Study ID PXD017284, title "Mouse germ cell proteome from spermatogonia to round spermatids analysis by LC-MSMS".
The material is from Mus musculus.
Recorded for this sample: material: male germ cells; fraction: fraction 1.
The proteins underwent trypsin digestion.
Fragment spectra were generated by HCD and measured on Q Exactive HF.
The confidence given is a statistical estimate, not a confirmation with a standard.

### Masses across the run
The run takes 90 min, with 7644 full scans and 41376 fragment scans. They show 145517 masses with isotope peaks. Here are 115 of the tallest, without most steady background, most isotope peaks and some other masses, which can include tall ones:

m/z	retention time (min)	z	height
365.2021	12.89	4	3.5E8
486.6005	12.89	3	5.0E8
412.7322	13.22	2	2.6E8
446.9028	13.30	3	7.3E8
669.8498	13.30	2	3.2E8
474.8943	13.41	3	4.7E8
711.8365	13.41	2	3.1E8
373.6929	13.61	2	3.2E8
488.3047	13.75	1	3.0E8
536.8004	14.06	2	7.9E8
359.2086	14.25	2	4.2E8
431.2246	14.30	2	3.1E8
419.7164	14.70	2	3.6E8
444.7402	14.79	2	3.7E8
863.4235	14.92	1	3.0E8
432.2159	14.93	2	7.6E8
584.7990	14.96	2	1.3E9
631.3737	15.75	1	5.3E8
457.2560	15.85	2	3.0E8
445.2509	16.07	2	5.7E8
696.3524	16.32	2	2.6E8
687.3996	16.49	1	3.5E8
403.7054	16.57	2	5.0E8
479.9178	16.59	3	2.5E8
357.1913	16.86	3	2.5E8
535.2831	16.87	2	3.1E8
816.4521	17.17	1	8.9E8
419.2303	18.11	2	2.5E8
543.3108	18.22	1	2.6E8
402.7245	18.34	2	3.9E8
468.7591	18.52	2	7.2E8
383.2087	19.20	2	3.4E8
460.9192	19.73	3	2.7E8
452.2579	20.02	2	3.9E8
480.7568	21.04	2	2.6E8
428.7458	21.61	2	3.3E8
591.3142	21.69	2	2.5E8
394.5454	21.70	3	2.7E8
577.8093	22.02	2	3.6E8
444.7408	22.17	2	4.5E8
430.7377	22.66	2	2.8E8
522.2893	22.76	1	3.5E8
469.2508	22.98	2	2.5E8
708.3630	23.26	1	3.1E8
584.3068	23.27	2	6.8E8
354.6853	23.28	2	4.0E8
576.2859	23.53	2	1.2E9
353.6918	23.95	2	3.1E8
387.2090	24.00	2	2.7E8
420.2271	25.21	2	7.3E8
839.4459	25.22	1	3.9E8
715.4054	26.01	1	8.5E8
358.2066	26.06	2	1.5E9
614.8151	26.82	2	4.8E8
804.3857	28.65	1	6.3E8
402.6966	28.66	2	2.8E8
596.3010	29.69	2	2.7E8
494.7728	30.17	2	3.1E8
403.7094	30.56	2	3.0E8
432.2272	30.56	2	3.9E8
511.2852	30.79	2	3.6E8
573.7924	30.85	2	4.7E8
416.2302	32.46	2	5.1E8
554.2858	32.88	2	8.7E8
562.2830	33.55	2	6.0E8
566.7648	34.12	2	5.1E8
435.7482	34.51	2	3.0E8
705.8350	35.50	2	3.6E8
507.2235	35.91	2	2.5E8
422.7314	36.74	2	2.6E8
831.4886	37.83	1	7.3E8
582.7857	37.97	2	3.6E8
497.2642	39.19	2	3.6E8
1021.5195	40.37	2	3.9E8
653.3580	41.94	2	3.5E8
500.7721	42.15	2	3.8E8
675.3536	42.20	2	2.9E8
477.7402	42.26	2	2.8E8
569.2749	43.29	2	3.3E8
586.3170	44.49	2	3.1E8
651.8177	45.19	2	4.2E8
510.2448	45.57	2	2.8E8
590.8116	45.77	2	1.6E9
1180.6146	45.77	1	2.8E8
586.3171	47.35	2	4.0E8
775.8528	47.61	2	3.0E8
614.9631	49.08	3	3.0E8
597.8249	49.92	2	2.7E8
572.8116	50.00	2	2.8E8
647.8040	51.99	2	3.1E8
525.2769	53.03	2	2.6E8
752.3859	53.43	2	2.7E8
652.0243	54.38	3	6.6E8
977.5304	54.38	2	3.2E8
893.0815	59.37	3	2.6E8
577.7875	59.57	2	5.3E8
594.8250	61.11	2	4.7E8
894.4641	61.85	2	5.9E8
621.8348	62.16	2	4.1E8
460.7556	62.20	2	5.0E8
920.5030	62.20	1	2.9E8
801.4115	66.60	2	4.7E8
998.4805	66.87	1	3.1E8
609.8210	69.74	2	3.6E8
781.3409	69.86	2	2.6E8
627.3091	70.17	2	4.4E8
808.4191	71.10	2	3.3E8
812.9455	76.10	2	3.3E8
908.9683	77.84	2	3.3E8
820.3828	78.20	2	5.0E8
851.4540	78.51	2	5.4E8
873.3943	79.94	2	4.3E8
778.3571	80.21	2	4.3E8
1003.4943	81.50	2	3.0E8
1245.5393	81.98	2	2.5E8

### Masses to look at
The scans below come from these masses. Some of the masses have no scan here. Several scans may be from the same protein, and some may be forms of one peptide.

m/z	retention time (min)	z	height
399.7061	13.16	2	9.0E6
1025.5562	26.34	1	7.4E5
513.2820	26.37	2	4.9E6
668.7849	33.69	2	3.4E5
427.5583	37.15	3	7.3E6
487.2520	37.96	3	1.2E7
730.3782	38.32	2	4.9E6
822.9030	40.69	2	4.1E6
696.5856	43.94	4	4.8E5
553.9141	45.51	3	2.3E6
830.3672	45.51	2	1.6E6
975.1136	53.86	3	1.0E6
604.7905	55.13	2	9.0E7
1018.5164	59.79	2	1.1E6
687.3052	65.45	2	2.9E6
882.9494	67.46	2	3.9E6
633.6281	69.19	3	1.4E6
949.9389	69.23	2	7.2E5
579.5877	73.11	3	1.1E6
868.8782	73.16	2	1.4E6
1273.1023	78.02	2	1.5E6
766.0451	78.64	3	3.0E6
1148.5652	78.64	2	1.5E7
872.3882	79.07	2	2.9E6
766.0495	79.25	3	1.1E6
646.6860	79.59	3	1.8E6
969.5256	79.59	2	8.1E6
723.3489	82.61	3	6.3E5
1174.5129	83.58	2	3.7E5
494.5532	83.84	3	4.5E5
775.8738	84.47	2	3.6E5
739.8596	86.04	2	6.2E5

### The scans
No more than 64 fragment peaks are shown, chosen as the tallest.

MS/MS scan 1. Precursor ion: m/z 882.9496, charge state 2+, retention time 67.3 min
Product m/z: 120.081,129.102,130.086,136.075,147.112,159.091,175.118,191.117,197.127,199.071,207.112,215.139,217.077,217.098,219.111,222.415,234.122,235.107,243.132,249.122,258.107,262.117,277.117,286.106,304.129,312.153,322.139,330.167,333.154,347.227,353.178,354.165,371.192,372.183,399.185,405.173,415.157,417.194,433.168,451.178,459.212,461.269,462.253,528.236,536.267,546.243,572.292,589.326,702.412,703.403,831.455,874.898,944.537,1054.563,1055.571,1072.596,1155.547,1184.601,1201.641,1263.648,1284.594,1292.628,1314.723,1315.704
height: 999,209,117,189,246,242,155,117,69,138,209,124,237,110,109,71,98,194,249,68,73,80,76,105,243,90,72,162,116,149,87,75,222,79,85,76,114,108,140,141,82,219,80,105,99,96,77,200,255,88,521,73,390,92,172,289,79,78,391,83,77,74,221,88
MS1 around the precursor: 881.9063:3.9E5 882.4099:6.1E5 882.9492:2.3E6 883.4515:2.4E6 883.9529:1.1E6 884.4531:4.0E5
Candidates:
1. FSSELEQIELQNSIK (prob. 0.99)
Peak identities: 120.081: F immonium | 831.455: y7+ | 1201.641: y10+ | 944.537: y8+ | 1072.596: y9+ | 702.412: y6+ | 243.132: internal-EL | 147.112: y1+ | 304.129: b3-H2O+ | 371.192: internal-LEQ | 1314.723: y11+ | 461.269: y4+ | 207.112: a2+ | 129.102: y1-H2O+ | 589.326: y5+ | 235.107: b2+ | 1055.571: y9-NH3+ | 330.167: internal-SEL | 347.227: y3+ | 451.178: b4+ | 433.168: b4-H2O+ | 215.139: internal-EL-CO | 130.086: y1-NH3+ | 217.098: b2-H2O+ | 417.194: internal-SSEL | 312.153: internal-SEL-H2O | 353.178: internal-LEQ-H2O | 1184.601: y10-NH3+ | 258.107: internal-EQ | 322.139: b3+

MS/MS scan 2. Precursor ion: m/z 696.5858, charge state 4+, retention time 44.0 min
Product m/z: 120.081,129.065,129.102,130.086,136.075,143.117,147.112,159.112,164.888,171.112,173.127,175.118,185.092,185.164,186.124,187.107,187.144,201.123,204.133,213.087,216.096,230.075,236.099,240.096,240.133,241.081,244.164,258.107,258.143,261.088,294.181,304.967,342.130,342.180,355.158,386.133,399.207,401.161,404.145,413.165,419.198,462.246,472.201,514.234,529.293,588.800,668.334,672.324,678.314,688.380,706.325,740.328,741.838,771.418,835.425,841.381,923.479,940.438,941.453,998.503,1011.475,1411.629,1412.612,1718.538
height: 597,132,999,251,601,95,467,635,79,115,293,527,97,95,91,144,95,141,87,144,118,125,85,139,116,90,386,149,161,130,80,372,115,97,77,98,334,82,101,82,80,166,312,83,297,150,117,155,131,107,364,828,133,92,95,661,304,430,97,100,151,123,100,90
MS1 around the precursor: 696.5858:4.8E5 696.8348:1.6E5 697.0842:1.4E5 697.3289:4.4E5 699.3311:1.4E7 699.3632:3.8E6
Candidates:
1. DSKPMLVGSGAASVAPSSEAVTPEDHSR with an M+1 precursor (prob. 0.90)
Peak identities: 740.328: y6+ | 841.381: y7+ | 175.118: y1+ | 940.438: y8+ | 706.325: y13++ | 399.207: y3+ | 472.201: internal-PSSEA | 258.143: internal-ASV | 672.324: b6+ | 1011.475: y9+ | 741.838: y14++ | 1411.629: y13+ | 216.096: internal-SGA | 240.133: internal-ASV-H2O | 342.130: internal-PED | 342.180: internal-PML | 771.418: b7+ | 514.234: y4+

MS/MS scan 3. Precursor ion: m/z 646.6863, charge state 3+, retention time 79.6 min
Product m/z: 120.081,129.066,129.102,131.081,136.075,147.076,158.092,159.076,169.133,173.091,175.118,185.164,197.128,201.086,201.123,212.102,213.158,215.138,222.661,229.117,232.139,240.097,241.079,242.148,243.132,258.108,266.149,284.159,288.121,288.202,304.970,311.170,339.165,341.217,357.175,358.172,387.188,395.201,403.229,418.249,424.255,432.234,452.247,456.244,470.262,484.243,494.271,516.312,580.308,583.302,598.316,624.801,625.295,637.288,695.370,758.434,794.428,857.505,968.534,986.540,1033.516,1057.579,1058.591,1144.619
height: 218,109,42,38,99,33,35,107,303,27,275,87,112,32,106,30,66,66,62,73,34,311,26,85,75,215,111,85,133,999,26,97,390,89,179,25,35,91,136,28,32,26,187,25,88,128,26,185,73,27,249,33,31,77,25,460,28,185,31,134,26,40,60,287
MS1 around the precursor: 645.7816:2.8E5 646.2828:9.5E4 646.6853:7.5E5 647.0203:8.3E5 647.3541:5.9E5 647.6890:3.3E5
Candidates:
1. EQVLQPVSAEVLELDIR (prob. 0.99)
Peak identities: 288.202: y2+ | 758.434: y6+ | 339.165: b3-H2O+ | 240.097: b2-H2O+ | 169.133: internal-PV-CO | 1144.619: y10+ | 175.118: y1+ | 598.316: b5+ | 258.108: b2+ | 452.247: b4-H2O+ | 516.312: y4+ | 857.505: y7+ | 357.175: b3+ | 403.229: y3+ | 986.540: y8+ | 197.128: internal-PV | 266.149: internal-PVS-H2O | 159.076: internal-SA | 201.123: internal-EV-CO | 341.217: internal-QVL | 470.262: b4+ | 185.164: internal-VL-CO | 242.148: internal-LQ | 284.159: internal-PVS | 243.132: internal-LE | 580.308: b5-H2O+ | 229.117: internal-EV | 215.138: internal-LE-CO | 213.158: internal-VL | 1057.579: y9+ | 131.081: internal-SA-CO | 387.188: internal-VSAE | 158.092: y1-NH3+ | 201.086: internal-AE | 968.534: y8-H2O+ | 794.428: b7+ | 583.302: internal-PVSAEV | 173.091: internal-AE-CO | 241.079: b2-NH3+ | 695.370: b6+

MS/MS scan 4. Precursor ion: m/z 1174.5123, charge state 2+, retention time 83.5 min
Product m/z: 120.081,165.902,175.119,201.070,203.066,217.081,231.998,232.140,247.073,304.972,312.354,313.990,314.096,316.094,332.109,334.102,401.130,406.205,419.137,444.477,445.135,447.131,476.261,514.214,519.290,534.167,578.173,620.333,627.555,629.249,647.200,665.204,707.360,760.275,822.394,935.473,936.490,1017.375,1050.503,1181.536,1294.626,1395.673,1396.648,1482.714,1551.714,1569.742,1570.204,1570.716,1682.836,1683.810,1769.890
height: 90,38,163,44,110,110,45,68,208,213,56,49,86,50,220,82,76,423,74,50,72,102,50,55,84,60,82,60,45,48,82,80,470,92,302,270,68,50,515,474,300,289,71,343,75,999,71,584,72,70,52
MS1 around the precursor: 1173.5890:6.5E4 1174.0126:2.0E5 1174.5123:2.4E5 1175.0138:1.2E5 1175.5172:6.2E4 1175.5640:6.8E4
Candidates:
1. MDSEDSISSTLMDIDSTISSGR with an M+1 precursor (prob. 0.99)
Peak identities: 1569.742: y15+ | 1050.503: y10+ | 1181.536: y11+ | 707.360: y7+ | 406.205: y4+ | 1482.714: y14+ | 822.394: y8+ | 1294.626: y12+ | 1395.673: y13+ | 935.473: y9+ | 332.109: internal-DSE | 247.073: b2+ | 175.119: y1+ | 217.081: internal-SE | 203.066: internal-DS | 760.275: b7-H2O+ | 314.096: internal-DSE-H2O | 519.290: y5+ | 334.102: b3+ | 578.173: b5+ | 647.200: b6-H2O+ | 665.204: b6+ | 1551.714: y15-H2O+ | 419.137: internal-SEDS | 445.135: b4-H2O+ | 1682.836: y16+ | 232.140: y2+ | 620.333: y6+ | 1769.890: y17+ | 316.094: b3-H2O+

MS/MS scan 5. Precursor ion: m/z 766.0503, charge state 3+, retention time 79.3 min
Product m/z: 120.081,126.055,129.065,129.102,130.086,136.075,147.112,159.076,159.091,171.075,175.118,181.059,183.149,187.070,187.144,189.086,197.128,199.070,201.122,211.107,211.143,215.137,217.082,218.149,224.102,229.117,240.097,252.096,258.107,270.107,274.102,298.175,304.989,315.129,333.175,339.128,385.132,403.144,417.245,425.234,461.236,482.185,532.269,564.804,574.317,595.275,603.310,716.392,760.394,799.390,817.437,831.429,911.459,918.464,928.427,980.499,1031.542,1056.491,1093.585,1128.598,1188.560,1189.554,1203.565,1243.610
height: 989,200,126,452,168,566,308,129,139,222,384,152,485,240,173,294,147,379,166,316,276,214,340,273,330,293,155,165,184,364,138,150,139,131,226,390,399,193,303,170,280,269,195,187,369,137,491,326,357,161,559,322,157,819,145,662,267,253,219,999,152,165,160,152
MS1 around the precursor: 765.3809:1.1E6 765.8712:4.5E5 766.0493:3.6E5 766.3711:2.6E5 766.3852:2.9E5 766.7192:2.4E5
Candidates:
1. KQVEQGEEQFLYTLADLER (prob. 0.99)
Peak identities: 120.081: b2-H2O++ | 980.499: y8+ | 136.075: Y immonium | 817.437: y7+ | 603.310: y5+ | 175.118: y1+ | 716.392: y6+ | 417.245: y3+ | 1056.491: b9+ | 1093.585: y9+ | 532.269: y4+ | 799.390: b7+ | 1203.565: b10+ | 928.427: b8+ | 315.129: internal-EQG

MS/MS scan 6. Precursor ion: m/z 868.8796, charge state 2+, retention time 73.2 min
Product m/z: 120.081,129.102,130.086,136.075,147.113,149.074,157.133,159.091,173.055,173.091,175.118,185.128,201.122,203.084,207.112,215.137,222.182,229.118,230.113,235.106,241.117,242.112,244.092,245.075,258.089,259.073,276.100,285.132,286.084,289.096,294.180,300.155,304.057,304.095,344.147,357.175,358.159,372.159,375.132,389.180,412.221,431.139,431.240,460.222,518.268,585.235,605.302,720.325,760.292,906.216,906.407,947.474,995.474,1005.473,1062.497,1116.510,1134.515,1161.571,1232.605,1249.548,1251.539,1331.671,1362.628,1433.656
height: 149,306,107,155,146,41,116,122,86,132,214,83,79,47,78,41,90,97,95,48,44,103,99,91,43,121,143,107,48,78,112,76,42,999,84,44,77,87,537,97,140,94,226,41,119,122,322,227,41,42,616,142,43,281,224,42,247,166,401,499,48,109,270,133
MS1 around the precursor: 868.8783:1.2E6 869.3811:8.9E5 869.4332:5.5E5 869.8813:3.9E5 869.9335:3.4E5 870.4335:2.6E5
Candidates:
1. DGMALDEVWDSSHFK (prob. 0.99)
Peak identities: 304.095: b3+ | 906.407: y7+ | 375.132: b4+ | 1249.548: y10+ | 605.302: y5+ | 129.102: y1-H2O+ | 1005.473: y8+ | 1362.628: y11+ | 1134.515: y9+ | 720.325: y6+ | 431.240: y3+ | 120.081: F immonium | 147.113: y1+ | 276.100: a3+ | 1433.656: y12+ | 585.235: b6-H2O+ | 159.091: W immonium | 518.268: y4+ | 157.133: internal-AL-CO | 294.180: y2+ | 130.086: y1-NH3+ | 285.132: internal-HF | 229.118: internal-LD | 245.075: internal-DE | 173.055: b2+ | 344.147: internal-DEV | 185.128: internal-AL | 201.122: internal-LD-CO | 358.159: internal-LDE | 300.155: internal-ALD | 286.084: b3-H2O+ | 203.084: internal-MA | 1116.510: y9-H2O+
Further peaks fit a co-eluting peptide: TASFVAVDTELSGLGDR, 2+, precursor 869.43. Ions: 173.091: b2+ | 175.118: y1+ | 947.474: y9+ | 1062.497: y10+ | 1161.571: y11+ | 1232.605: y12+ | 1331.671: y13+

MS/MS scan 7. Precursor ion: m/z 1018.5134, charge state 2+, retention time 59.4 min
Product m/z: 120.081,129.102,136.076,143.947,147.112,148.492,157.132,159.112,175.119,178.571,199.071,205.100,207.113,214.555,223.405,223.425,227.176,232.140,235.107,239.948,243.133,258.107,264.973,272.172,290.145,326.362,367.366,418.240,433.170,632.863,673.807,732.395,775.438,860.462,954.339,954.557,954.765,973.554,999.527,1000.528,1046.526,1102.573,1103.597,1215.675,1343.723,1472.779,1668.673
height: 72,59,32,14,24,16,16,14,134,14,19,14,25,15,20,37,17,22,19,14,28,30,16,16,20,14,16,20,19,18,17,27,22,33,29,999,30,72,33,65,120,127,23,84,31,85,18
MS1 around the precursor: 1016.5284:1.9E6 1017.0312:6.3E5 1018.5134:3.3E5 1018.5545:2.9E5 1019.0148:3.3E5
Compared with scan 1, this peptide measures about 271.13 Da heavier. Shared peaks include that scan's b2+. Shifted by that mass: that scan's y1+ to 418.240 (y3+ here), y4+ to 732.395 (y6+ here), y5+ to 860.462 (y7+ here), y6+ to 973.554 (y8+ here), y7+ to 1102.573 (y9+ here).
Candidates:
1. FSSELEQIELQNSIKDR (prob. 0.99)
Peak identities: 175.119: y1+ | 1102.573: y9+ | 1472.779: y12+ | 1215.675: y10+ | 973.554: y8+ | 120.081: F immonium | 860.462: y7+ | 1343.723: y11+ | 732.395: y6+ | 207.113: a2+ | 290.145: y2+ | 418.240: y3+ | 433.170: b4-H2O+ | 235.107: b2+

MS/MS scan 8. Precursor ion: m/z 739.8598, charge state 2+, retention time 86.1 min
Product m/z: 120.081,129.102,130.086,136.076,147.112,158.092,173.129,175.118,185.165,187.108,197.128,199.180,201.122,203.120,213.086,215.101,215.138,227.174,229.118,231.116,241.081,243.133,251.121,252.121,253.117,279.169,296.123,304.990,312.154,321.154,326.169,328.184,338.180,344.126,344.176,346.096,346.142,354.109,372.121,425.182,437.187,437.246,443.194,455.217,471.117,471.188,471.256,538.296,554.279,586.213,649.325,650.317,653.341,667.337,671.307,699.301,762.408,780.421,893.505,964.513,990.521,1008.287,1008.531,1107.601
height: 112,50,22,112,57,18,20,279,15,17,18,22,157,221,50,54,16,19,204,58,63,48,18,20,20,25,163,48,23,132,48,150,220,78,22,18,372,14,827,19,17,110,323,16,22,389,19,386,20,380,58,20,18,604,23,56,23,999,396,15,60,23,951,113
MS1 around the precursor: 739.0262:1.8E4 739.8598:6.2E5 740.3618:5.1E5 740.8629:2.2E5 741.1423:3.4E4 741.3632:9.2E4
Candidates:
1. [Gln->pyro-Glu]-QEMVDIIETVYR (prob. 0.99)
Peak identities: 780.421: y6+ | 1008.531: y8+ | 372.121: b3+ | 667.337: y5+ | 893.505: y7+ | 471.188: b4+ | 538.296: y4+ | 586.213: b5+ | 346.142: internal-MVD | 443.194: a4+ | 175.118: y1+ | 203.120: internal-MV-CO | 338.180: y2+ | 229.118: internal-DI | 201.122: internal-TV | 328.184: internal-VDI | 321.154: y2-NH3+ | 1107.601: y9+ | 136.076: Y immonium | 437.246: y3+ | 344.126: a3+ | 241.081: b2+ | 990.521: y8-H2O+ | 231.116: internal-MV | 649.325: y5-H2O+ | 699.301: b6+ | 215.101: internal-VD | 213.086: a2+ | 243.133: internal-IE | 762.408: y6-H2O+ | 671.307: a6+ | 199.180: internal-II-CO | 650.317: y5-NH3+ | 173.129: internal-TV-CO | 227.174: internal-II | 158.092: y1-NH3+ | 187.108: internal-VD-CO | 215.138: internal-IE-CO | 354.109: b3-H2O+

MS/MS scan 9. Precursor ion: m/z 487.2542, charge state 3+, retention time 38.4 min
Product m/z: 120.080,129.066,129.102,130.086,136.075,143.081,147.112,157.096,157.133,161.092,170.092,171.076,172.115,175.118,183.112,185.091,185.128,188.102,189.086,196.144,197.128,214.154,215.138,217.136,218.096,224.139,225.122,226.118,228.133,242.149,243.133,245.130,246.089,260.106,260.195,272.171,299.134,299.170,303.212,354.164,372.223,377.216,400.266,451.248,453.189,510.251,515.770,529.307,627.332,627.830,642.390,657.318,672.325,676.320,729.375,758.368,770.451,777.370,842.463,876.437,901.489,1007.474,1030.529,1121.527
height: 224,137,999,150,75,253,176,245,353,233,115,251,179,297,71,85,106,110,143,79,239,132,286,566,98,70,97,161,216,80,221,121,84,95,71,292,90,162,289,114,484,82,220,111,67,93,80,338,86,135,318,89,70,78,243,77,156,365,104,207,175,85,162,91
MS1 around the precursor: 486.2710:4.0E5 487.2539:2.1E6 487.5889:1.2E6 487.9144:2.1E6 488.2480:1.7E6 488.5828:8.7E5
Candidates:
1. STQLEMQLEKPR (prob. 0.99)
Peak identities: 529.307: y4+ | 642.390: y5+ | 175.118: y1+ | 272.171: y2+ | 171.076: b2-H2O+ | 161.092: a2+ | 400.266: y3+ | 901.489: y7+ | 1030.529: y8+ | 770.451: y6+ | 189.086: b2+ | 627.830: y10-NH3++ | 451.248: y7++ | 299.134: b3-H2O+ | 627.332: y10-H2O++ | 377.216: y6-NH3++ | 515.770: y8++
Further peaks fit a co-eluting peptide: GVAINMVTEEDKR, 3+, precursor 487.91. Ions: 157.096: b2+ | 228.133: b3+ | 303.212: y2+ | 676.320: y5+ | 777.370: y6+ | 876.437: y7+ | 1007.474: y8+ | 1121.527: y9+

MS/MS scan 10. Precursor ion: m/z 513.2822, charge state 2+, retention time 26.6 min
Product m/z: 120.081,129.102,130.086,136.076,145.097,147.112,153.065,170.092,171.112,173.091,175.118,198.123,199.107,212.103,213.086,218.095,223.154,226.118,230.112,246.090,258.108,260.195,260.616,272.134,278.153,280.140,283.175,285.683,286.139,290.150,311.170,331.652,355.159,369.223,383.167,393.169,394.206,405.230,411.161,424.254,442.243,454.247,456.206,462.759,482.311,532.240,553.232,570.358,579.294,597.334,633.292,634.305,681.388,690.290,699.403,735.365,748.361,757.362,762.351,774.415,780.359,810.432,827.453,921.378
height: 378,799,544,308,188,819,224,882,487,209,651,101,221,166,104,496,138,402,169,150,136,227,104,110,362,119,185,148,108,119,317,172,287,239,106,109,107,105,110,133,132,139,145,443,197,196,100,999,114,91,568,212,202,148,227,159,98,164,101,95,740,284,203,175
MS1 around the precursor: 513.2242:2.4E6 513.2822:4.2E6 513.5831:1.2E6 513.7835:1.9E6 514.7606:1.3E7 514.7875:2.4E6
Candidates:
1. TPQEPGGVLK (prob. 0.99)
Peak identities: 570.358: y6+ | 147.112: y1+ | 129.102: y1-H2O+ | 130.086: y1-NH3+ | 171.112: a2+ | 462.759: y9++ | 311.170: internal-PGGV | 355.159: internal-PQE | 810.432: y8-NH3+ | 260.195: y2+ | 699.403: y7+ | 199.107: b2+ | 827.453: y8+ | 681.388: y7-H2O+ | 212.103: internal-PGG | 285.683: y6++ | 456.206: b4+ | 454.247: y9-NH3++ | 424.254: internal-PGGVL | 405.230: y8-H2O++ | 748.361: b8-H2O+

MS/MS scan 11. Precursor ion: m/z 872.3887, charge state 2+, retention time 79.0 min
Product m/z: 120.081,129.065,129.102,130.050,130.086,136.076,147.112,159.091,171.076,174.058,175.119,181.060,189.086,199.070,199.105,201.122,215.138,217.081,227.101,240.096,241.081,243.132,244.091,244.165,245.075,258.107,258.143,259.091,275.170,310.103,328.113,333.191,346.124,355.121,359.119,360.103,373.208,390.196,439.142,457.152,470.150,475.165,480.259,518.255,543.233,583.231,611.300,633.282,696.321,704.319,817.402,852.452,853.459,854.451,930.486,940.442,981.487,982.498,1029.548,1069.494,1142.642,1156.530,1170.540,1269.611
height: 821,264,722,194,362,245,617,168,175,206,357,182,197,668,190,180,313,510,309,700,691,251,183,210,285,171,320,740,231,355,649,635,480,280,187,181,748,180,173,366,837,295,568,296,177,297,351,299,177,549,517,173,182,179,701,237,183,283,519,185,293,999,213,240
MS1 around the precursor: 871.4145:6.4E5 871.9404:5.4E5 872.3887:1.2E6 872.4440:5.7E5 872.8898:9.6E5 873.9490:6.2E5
Candidates:
1. ESEEISEDTLMFWK (prob. 0.99)
Peak identities: 1156.530: y9+ | 120.081: F immonium | 129.102: y1-H2O+ | 199.070: b2-H2O+ | 328.113: b3-H2O+ | 333.191: y2+ | 147.112: y1+ | 480.259: y3+ | 217.081: b2+ | 346.124: b3+ | 457.152: b4-H2O+ | 130.086: y1-NH3+ | 611.300: y4+ | 475.165: b4+ | 1269.611: y10+ | 189.086: a2+ | 1069.494: y8+ | 159.091: W immonium

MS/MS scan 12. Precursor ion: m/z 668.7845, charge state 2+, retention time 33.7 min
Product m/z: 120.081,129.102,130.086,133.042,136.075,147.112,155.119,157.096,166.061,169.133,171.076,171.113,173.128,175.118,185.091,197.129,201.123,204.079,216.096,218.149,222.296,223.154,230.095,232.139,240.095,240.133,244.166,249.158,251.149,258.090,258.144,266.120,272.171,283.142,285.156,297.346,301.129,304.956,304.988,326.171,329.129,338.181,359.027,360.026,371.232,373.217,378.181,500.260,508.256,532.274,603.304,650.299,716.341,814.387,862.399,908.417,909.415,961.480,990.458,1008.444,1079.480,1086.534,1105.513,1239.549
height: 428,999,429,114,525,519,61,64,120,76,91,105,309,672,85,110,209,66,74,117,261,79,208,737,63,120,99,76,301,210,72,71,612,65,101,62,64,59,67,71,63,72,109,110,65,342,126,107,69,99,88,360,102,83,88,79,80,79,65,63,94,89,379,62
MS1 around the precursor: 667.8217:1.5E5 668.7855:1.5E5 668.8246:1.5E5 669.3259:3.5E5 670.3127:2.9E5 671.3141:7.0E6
Candidates:
1. PC[Carbamidomethyl]AC[Carbamidomethyl]ELEVC[Carbamidomethyl]AK (prob. 0.99)
Peak identities: 129.102: y1-H2O+ | 147.112: y1+ | 130.086: y1-NH3+ | 258.090: b2+ | 201.123: y2-NH3+ | 230.095: a2+ | 378.181: y3+ | 218.149: y2+ | 133.042: C(cam) immonium | 1079.480: y9+ | 301.129: a3+ | 1008.444: y8+ | 329.129: b3+

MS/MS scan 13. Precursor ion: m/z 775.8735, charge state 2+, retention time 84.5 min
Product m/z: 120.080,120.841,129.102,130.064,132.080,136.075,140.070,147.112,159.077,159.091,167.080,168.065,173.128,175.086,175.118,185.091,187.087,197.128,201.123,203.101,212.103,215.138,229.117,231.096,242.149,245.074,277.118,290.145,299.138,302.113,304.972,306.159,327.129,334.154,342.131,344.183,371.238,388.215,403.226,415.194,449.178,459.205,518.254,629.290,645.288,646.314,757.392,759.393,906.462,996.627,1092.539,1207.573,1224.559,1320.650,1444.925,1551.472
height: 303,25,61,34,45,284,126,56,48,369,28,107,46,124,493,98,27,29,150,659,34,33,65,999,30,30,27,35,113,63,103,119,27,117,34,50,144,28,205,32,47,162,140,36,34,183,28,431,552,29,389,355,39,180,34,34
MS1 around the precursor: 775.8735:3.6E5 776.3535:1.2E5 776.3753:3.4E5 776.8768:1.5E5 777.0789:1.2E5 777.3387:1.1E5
Candidates:
1. TELDWFLQDLDR (prob. 0.99)
Peak identities: 231.096: b2+ | 203.101: a2+ | 906.462: y7+ | 175.118: y1+ | 759.393: y6+ | 1092.539: y8+ | 159.091: W immonium | 1207.573: y9+ | 120.080: F immonium | 403.226: y3+ | 646.314: y5+ | 1320.650: y10+ | 459.205: b4+ | 201.123: internal-LD-CO | 518.254: y4+ | 306.159: internal-WF-CO | 334.154: internal-WF | 229.117: internal-LD | 302.113: internal-DW | 344.183: b3+ | 449.178: internal-DWF | 629.290: y5-NH3+ | 290.145: y2+ | 645.288: b5+ | 415.194: internal-LDW | 242.149: internal-LQ

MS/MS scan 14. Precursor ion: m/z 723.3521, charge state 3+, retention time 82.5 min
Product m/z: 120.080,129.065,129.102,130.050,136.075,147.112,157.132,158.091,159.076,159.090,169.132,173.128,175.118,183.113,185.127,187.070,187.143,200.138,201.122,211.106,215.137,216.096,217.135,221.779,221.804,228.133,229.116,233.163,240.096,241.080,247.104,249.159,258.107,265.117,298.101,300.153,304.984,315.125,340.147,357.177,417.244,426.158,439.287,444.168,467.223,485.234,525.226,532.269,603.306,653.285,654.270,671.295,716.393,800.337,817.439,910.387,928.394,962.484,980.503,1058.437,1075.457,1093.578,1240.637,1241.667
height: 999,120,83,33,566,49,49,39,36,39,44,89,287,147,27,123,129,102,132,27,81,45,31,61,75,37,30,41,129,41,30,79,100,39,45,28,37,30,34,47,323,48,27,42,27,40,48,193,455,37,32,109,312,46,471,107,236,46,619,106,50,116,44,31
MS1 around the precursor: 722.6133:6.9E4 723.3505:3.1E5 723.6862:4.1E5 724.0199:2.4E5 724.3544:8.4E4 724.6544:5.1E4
Relative to scan 5, the neutral mass is about 128.09 Da lighter. Recurring here: that scan's y1+, y3+, y4+, y5+, y6+, y7+, y8+ and y9+. Moved by the same mass: scan 5's b7+ to 671.295 (b6+ here), b8+ to 800.337 (b7+ here), b9+ to 928.394 (b8+ here), b10+ to 1075.457 (b9+ here).
Candidates:
1. QVEQGEEQFLYTLADLER (prob. 0.99)
Peak identities: 120.080: F immonium | 980.503: y8+ | 136.075: Y immonium | 817.439: y7+ | 603.306: y5+ | 417.244: y3+ | 716.393: y6+ | 175.118: y1+ | 928.394: b8+ | 532.269: y4+ | 201.122: internal-VE-CO | 240.096: internal-EQ-H2O | 187.143: internal-TL-CO | 187.070: internal-GE | 1093.578: y9+ | 671.295: b6+ | 910.387: b8-H2O+ | 1058.437: b9-NH3+ | 200.138: a2+ | 258.107: internal-EQ | 215.137: internal-TL | 1075.457: b9+ | 157.132: internal-LA-CO | 525.226: b5-NH3+ | 357.177: b3+ | 800.337: b7+ | 962.484: y8-H2O+ | 1240.637: y10+ | 444.168: internal-EQGE | 485.234: b4+ | 265.117: internal-YT | 158.091: y1-NH3+ | 228.133: b2+ | 653.285: b6-H2O+ | 159.076: internal-GE-CO | 340.147: b3-NH3+ | 654.270: b6-NH3+ | 229.116: internal-VE | 247.104: internal-YT-H2O | 300.153: internal-LAD | 185.127: internal-LA | 467.223: b4-H2O+ | 211.106: b2-NH3+

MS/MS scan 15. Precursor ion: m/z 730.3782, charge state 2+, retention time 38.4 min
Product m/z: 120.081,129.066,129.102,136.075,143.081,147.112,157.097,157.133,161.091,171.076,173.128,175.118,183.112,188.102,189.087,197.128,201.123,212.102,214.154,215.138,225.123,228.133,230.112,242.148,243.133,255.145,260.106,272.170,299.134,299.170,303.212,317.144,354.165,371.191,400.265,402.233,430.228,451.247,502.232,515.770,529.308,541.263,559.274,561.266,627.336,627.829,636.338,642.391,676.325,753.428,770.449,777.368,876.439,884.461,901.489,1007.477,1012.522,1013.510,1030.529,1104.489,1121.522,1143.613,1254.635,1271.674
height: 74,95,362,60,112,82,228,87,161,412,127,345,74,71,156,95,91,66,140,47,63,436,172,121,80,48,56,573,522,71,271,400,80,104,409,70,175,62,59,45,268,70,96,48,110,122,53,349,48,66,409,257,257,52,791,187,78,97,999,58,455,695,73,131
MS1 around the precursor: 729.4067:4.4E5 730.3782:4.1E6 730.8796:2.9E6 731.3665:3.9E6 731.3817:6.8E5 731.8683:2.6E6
Same neutral mass as scan 9, at another charge and at about the same time. Shared peaks include scan 9's y3+, y4+, y5+, y6+, y7+, y7++, y8+ and y8++.
Candidates:
1. STQLEMQLEKPR (prob. 0.99)
Peak identities: 1030.529: y8+ | 901.489: y7+ | 1143.613: y9+ | 272.170: y2+ | 299.134: b3-H2O+ | 171.076: b2-H2O+ | 770.449: y6+ | 400.265: y3+ | 317.144: b3+ | 642.391: y5+ | 175.118: y1+ | 529.308: y4+ | 430.228: b4+ | 230.112: internal-TQ | 161.091: a2+ | 189.087: b2+ | 214.154: internal-QL-CO | 1271.674: y10+ | 627.829: y10-NH3++ | 242.148: internal-QL | 627.336: y10-H2O++ | 371.191: internal-QLE | 1013.510: y8-NH3+ | 559.274: b5+ | 243.133: internal-LE | 1012.522: y8-H2O+ | 541.263: b5-H2O+ | 402.233: a4+ | 753.428: y6-NH3+ | 212.102: internal-TQ-H2O | 225.123: internal-LE-H2O | 451.247: y7++ | 502.232: internal-QLEM | 260.106: internal-MQ | 636.338: y10++ | 884.461: y7-NH3+ | 255.145: y2-NH3+ | 215.138: internal-LE-CO | 515.770: y8++
Further peaks fit a co-eluting peptide: GVAINMVTEEDKR, 2+, precursor 731.37. Ions: 157.097: b2+ | 228.133: b3+ | 303.212: y2+ | 676.325: y5+ | 777.368: y6+ | 876.439: y7+ | 1007.477: y8+ | 1121.522: y9+

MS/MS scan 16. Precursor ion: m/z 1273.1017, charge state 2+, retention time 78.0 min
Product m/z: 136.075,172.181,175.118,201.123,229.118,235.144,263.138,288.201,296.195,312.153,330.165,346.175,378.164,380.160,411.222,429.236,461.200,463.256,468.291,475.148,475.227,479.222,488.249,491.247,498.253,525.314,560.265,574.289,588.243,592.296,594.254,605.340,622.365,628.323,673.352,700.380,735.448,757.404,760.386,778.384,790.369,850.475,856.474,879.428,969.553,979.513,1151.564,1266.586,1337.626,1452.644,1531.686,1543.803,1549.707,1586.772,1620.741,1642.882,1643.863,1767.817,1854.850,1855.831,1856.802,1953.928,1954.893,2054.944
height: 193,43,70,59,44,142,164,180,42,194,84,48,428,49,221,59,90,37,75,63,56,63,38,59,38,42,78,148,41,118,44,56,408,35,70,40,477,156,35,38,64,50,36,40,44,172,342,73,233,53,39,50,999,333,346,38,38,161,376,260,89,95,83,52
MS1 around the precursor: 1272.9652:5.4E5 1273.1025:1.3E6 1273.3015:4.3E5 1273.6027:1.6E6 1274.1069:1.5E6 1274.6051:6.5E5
Candidates:
1. YVDLTVSFAPDADGDEDLPGPPVR (prob. 0.99)
Peak identities: 1549.707: y15+ | 735.448: y7+ | 378.164: b3+ | 622.365: y6+ | 1854.850: y18+ | 1620.741: y16+ | 1151.564: y11+ | 1337.626: y13+ | 312.153: internal-DLT-H2O | 136.075: Y immonium | 979.513: y9+ | 263.138: b2+ | 1767.817: y17+ | 574.289: b5-H2O+ | 235.144: a2+ | 592.296: b5+ | 1953.928: y19+ | 330.165: internal-DLT | 468.291: y4+ | 1266.586: y12+ | 673.352: b6-H2O+ | 175.118: y1+ | 429.236: internal-VDLT | 491.247: b4+ | 201.123: internal-TV | 605.340: y6-NH3+ | 1452.644: y14+ | 2054.944: y20+ | 850.475: y8+ | 229.118: internal-DL | 525.314: y5+ | 1531.686: y15-H2O+ | 463.256: a4+ | 760.386: b7-H2O+

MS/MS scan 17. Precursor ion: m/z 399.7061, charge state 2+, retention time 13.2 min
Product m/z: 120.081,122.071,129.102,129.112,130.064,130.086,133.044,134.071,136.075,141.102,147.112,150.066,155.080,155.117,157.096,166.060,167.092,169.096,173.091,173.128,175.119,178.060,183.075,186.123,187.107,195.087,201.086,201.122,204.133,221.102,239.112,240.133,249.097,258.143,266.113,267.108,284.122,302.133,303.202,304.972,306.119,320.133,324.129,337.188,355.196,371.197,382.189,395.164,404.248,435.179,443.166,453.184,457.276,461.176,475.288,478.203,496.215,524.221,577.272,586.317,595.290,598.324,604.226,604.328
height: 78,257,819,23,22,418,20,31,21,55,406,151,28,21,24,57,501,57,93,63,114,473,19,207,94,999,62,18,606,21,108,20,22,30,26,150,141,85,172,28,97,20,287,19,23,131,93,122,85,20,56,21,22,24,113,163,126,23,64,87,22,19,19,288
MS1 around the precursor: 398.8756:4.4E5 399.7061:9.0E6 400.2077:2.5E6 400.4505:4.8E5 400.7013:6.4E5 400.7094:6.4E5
Candidates:
1. HGEAEKK (prob. 0.90)
2. GHEAEKK (prob. 0.10)
Peak identities, assuming the first: 195.087: b2+ | 129.102: y1-H2O+ | 167.092: a2+ | 130.086: y1-NH3+ | 147.112: y1+ | 604.328: y5+ | 324.129: b3+ | 395.164: b4+ | 475.288: y4+ | 306.119: b3-H2O+ | 173.091: internal-EA-CO | 586.317: y5-H2O+ | 404.248: y3+ | 201.086: internal-EA | 258.143: internal-EK | 457.276: y4-H2O+ | 240.133: internal-EK-H2O | 183.075: internal-EA-H2O

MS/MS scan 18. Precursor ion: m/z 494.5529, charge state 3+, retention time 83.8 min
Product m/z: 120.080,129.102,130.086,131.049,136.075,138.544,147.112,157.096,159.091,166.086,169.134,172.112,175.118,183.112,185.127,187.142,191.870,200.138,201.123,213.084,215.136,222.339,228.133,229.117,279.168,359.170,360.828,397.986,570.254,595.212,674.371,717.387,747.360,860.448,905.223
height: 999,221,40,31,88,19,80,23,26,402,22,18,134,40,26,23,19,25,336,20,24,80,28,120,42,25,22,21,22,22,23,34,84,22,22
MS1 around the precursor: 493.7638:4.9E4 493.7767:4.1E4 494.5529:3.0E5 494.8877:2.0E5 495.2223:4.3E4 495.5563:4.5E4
Candidates: not identified

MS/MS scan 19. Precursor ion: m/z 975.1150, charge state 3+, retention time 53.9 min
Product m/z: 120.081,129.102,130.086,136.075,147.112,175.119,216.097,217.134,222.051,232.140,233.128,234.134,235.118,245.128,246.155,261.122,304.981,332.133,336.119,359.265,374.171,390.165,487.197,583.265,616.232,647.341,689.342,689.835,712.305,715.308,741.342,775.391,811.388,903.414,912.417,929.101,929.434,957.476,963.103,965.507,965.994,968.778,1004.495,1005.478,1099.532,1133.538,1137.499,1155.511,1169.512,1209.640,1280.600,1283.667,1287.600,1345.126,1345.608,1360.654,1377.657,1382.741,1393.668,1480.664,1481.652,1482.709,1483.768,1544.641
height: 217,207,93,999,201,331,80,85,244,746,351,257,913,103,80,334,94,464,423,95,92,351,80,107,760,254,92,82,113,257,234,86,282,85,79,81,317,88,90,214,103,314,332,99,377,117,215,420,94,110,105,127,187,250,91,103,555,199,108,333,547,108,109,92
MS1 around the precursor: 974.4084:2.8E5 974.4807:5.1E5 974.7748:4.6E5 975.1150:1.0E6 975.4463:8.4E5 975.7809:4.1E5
Candidates:
1. SMVHQEVNTEPYEPFETQQGDLSQK with an M+2 precursor (prob. 0.90)
Peak identities: 136.075: Y immonium | 1377.657: y12+ | 1155.511: b10+ | 390.165: internal-EPY | 1004.495: y9+ | 968.778: precursor-NH3+++ | 811.388: b7+ | 647.341: y6+ | 120.081: F immonium | 1137.499: b10-H2O+ | 129.102: y1-H2O+ | 147.112: y1+ | 1133.538: y10+ | 712.305: b6+ | 583.265: b5+ | 1280.600: y11+ | 1360.654: y12-NH3+ | 130.086: y1-NH3+ | 1544.641: b13+ | 689.342: y12++ | 374.171: internal-EPF | 775.391: y7+

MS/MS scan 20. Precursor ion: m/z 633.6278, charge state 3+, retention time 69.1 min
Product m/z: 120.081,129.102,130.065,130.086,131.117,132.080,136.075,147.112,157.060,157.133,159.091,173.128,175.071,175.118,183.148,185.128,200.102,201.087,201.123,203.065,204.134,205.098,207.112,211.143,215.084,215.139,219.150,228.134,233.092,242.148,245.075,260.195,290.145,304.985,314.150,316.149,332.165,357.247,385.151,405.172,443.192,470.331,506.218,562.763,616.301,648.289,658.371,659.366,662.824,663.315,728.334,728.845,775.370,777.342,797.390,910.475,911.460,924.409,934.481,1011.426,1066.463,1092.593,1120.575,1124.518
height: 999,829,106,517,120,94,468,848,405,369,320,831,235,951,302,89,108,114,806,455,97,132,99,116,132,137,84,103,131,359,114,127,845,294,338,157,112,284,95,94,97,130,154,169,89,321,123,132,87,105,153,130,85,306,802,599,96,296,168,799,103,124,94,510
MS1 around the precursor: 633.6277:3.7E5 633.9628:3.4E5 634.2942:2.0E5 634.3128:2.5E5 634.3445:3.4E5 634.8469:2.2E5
Candidates:
1. SDLQMTVLSFEKDDDR (prob. 0.99)
Peak identities: 120.081: F immonium | 175.118: y1+ | 290.145: y2+ | 1011.426: y8+ | 1124.518: y9+ | 203.065: b2+ | 314.150: internal-MTV-H2O | 648.289: y5+ | 777.342: y6+ | 924.409: y7+ | 175.071: a2+ | 562.763: y9++ | 316.149: b3+ | 506.218: y8++ | 728.334: y12++ | 332.165: internal-MTV | 405.172: y3+ | 662.824: y11++ | 775.370: b7+

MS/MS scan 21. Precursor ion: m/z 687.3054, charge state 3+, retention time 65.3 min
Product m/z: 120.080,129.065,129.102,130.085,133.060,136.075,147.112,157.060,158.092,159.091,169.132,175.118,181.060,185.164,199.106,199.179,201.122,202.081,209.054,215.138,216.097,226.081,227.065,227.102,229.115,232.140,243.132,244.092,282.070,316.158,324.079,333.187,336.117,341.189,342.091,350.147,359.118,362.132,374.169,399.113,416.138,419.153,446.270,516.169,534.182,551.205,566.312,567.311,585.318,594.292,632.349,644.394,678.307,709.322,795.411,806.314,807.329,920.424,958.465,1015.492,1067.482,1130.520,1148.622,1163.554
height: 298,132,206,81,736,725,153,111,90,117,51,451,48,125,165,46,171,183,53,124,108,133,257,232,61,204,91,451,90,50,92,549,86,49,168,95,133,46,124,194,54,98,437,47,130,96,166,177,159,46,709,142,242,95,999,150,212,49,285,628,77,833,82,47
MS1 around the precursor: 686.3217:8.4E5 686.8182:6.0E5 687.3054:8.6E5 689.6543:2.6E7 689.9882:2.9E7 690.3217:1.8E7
Candidates:
1. EGDGATFEC[Carbamidomethyl]TVSETEITGR with an M+1 precursor (prob. 0.75)
Peak identities: 333.187: y3+ | 175.118: y1+ | 446.270: y4+ | 120.080: F immonium | 232.140: y2+ | 359.118: b4+ | 158.092: y1-NH3+ | 316.158: y3-NH3+

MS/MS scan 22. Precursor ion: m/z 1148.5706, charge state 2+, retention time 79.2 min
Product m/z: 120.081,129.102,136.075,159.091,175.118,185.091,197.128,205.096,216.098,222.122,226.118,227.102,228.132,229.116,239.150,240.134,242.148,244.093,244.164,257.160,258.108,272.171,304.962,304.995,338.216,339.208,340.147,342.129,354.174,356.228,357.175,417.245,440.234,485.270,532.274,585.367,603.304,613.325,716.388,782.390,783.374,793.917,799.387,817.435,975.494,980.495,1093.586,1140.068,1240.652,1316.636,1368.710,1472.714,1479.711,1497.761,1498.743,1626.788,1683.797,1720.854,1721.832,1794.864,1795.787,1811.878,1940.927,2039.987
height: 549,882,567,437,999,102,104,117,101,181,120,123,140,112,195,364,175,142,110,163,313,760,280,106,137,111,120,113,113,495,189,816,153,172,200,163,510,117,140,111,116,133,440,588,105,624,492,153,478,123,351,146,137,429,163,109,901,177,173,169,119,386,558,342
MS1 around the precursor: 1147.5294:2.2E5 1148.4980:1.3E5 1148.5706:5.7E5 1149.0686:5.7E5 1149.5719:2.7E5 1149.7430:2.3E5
The same neutral mass as scan 5, at another charge and at about the same time. Shared peaks include that scan's y1+, y3+, y4+, y5+, y6+, y7+, y8+ and y9+.
Candidates:
1. KQVEQGEEQFLYTLADLER (prob. 0.99)
Peak identities: 175.118: y1+ | 1683.797: y14+ | 417.245: y3+ | 980.495: y8+ | 817.435: y7+ | 136.075: Y immonium | 1940.927: y16+ | 120.081: F immonium | 603.304: y5+ | 356.228: b3+ | 1093.586: y9+ | 1240.652: y10+ | 799.387: b7+ | 1497.761: y12+ | 1811.878: y15+ | 240.134: b2-NH3+ | 1368.710: y11+ | 2039.987: y17+ | 258.108: internal-EQ | 532.274: y4+ | 239.150: b2-H2O+ | 357.175: internal-QVE | 485.270: b4+ | 1794.864: y15-NH3+ | 257.160: b2+ | 1140.068: precursor-NH3++ | 716.388: y6+ | 228.132: internal-QV | 1479.711: b12+ | 338.216: b3-H2O+ | 1316.636: b11+ | 613.325: b5+ | 229.116: internal-VE | 339.208: b3-NH3+ | 1626.788: y13+

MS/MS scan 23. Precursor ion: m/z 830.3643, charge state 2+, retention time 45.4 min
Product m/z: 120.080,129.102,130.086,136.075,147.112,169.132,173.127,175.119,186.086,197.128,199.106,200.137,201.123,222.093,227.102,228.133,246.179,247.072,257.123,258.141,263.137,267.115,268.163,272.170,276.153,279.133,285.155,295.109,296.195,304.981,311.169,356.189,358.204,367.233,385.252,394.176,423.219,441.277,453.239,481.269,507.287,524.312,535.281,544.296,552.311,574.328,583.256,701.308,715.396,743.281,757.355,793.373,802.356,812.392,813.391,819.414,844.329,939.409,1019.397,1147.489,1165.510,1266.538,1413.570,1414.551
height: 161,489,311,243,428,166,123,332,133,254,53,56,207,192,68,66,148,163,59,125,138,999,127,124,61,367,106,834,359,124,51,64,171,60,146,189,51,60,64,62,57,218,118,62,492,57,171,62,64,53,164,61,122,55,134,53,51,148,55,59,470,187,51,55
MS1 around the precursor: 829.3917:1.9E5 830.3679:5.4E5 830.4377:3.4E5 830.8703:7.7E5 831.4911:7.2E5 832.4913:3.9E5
Candidates:
1. MYVTPEHTYDFEK (prob. 0.99)
Peak identities: 267.115: a2+ | 295.109: b2+ | 129.102: y1-H2O+ | 1165.510: y9+ | 147.112: y1+ | 130.086: y1-NH3+ | 136.075: Y immonium | 201.123: internal-VT | 394.176: b3+ | 1266.538: y10+ | 583.256: y9++ | 120.080: F immonium | 939.409: y7+ | 263.137: internal-YV | 258.141: y2-H2O+ | 173.127: internal-VT-CO | 802.356: y6+ | 227.102: internal-PE | 701.308: y5+ | 276.153: y2+ | 1147.489: y9-H2O+ | 199.106: internal-TP | 423.219: y3+

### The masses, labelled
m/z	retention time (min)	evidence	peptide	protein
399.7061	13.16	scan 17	HGEAEKK	Zc3h15
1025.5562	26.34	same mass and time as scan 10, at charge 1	TPQEPGGVLK	Gnl1
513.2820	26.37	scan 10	TPQEPGGVLK	Gnl1
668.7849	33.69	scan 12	PC[Carbamidomethyl]AC[Carbamidomethyl]ELEVC[Carbamidomethyl]AK	Uncharacterized protein C9orf85 homolog (Q9CQ90)
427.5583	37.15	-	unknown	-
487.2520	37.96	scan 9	STQLEMQLEKPR	Mnat1
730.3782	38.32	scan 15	STQLEMQLEKPR	Mnat1
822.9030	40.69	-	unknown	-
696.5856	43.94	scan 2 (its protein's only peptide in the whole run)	DSKPMLVGSGAASVAPSSEAVTPEDHSR with an M+1 precursor	Ttc3 (rests on one peptide)
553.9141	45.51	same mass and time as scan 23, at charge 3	MYVTPEHTYDFEK	Rrm1
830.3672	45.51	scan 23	MYVTPEHTYDFEK	Rrm1
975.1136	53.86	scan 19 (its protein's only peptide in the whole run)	SMVHQEVNTEPYEPFETQQGDLSQK with an M+2 precursor	Ttc3 (rests on one peptide)
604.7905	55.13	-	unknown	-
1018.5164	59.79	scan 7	FSSELEQIELQNSIKDR	Tma16
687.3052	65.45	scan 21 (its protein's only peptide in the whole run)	EGDGATFEC[Carbamidomethyl]TVSETEITGR with an M+1 precursor (uncertain)	Obsl1, if the peptide is right (rests on one peptide)
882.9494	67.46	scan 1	FSSELEQIELQNSIK	Tma16
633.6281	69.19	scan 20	SDLQMTVLSFEKDDDR	Uba6
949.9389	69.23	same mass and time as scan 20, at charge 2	SDLQMTVLSFEKDDDR	Uba6
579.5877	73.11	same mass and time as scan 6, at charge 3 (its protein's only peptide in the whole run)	DGMALDEVWDSSHFK	Obsl1 (rests on one peptide)
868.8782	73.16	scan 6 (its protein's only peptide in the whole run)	DGMALDEVWDSSHFK	Obsl1 (rests on one peptide)
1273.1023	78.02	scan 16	YVDLTVSFAPDADGDEDLPGPPVR	Uba6
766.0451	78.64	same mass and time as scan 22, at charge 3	KQVEQGEEQFLYTLADLER	Gmeb1
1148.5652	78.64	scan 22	KQVEQGEEQFLYTLADLER	Gmeb1
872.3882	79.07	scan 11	ESEEISEDTLMFWK	Gmeb1
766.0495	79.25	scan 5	KQVEQGEEQFLYTLADLER	Gmeb1
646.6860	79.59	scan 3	EQVLQPVSAEVLELDIR	Gnl1
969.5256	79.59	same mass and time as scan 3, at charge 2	EQVLQPVSAEVLELDIR	Gnl1
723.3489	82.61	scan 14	QVEQGEEQFLYTLADLER	Gmeb1
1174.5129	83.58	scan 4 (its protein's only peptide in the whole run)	MDSEDSISSTLMDIDSTISSGR with an M+1 precursor	Aebp2 (rests on one peptide)
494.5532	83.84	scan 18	unknown	-
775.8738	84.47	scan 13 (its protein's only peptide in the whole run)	TELDWFLQDLDR	Ttc3 (rests on one peptide)
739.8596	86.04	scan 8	[Gln->pyro-Glu]-QEMVDIIETVYR	Txnl4a

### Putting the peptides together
- Scans 1 and 7: 2 peptides of Translation machinery-associated protein 16 (Tma16, Q9CR02). These scans cover residues 85-101 of its 221 residues.
- Scans 2, 13 and 19: 3 peptides of E3 ubiquitin-protein ligase TTC3 (Ttc3, O88196). These scans cover residues 1030-1057, 1455-1479 and 1527-1538 of its 1979 residues.
- Scans 3 and 10: 2 peptides of Guanine nucleotide-binding protein-like 1 (Gnl1, P36916). These scans cover residues 102-118 and 263-272 of its 607 residues.
- Scans 5, 11, 14 and 22: 3 peptides of Glucocorticoid modulatory element-binding protein 1 (Gmeb1, Q9JL60). These scans cover residues 238-251 and 316-334 of its 562 residues.
- Scans 16 and 20: 2 peptides of Ubiquitin-like modifier-activating enzyme 6 (Uba6, Q8C7R4). These scans cover residues 840-855 and 1021-1044 of its 1053 residues.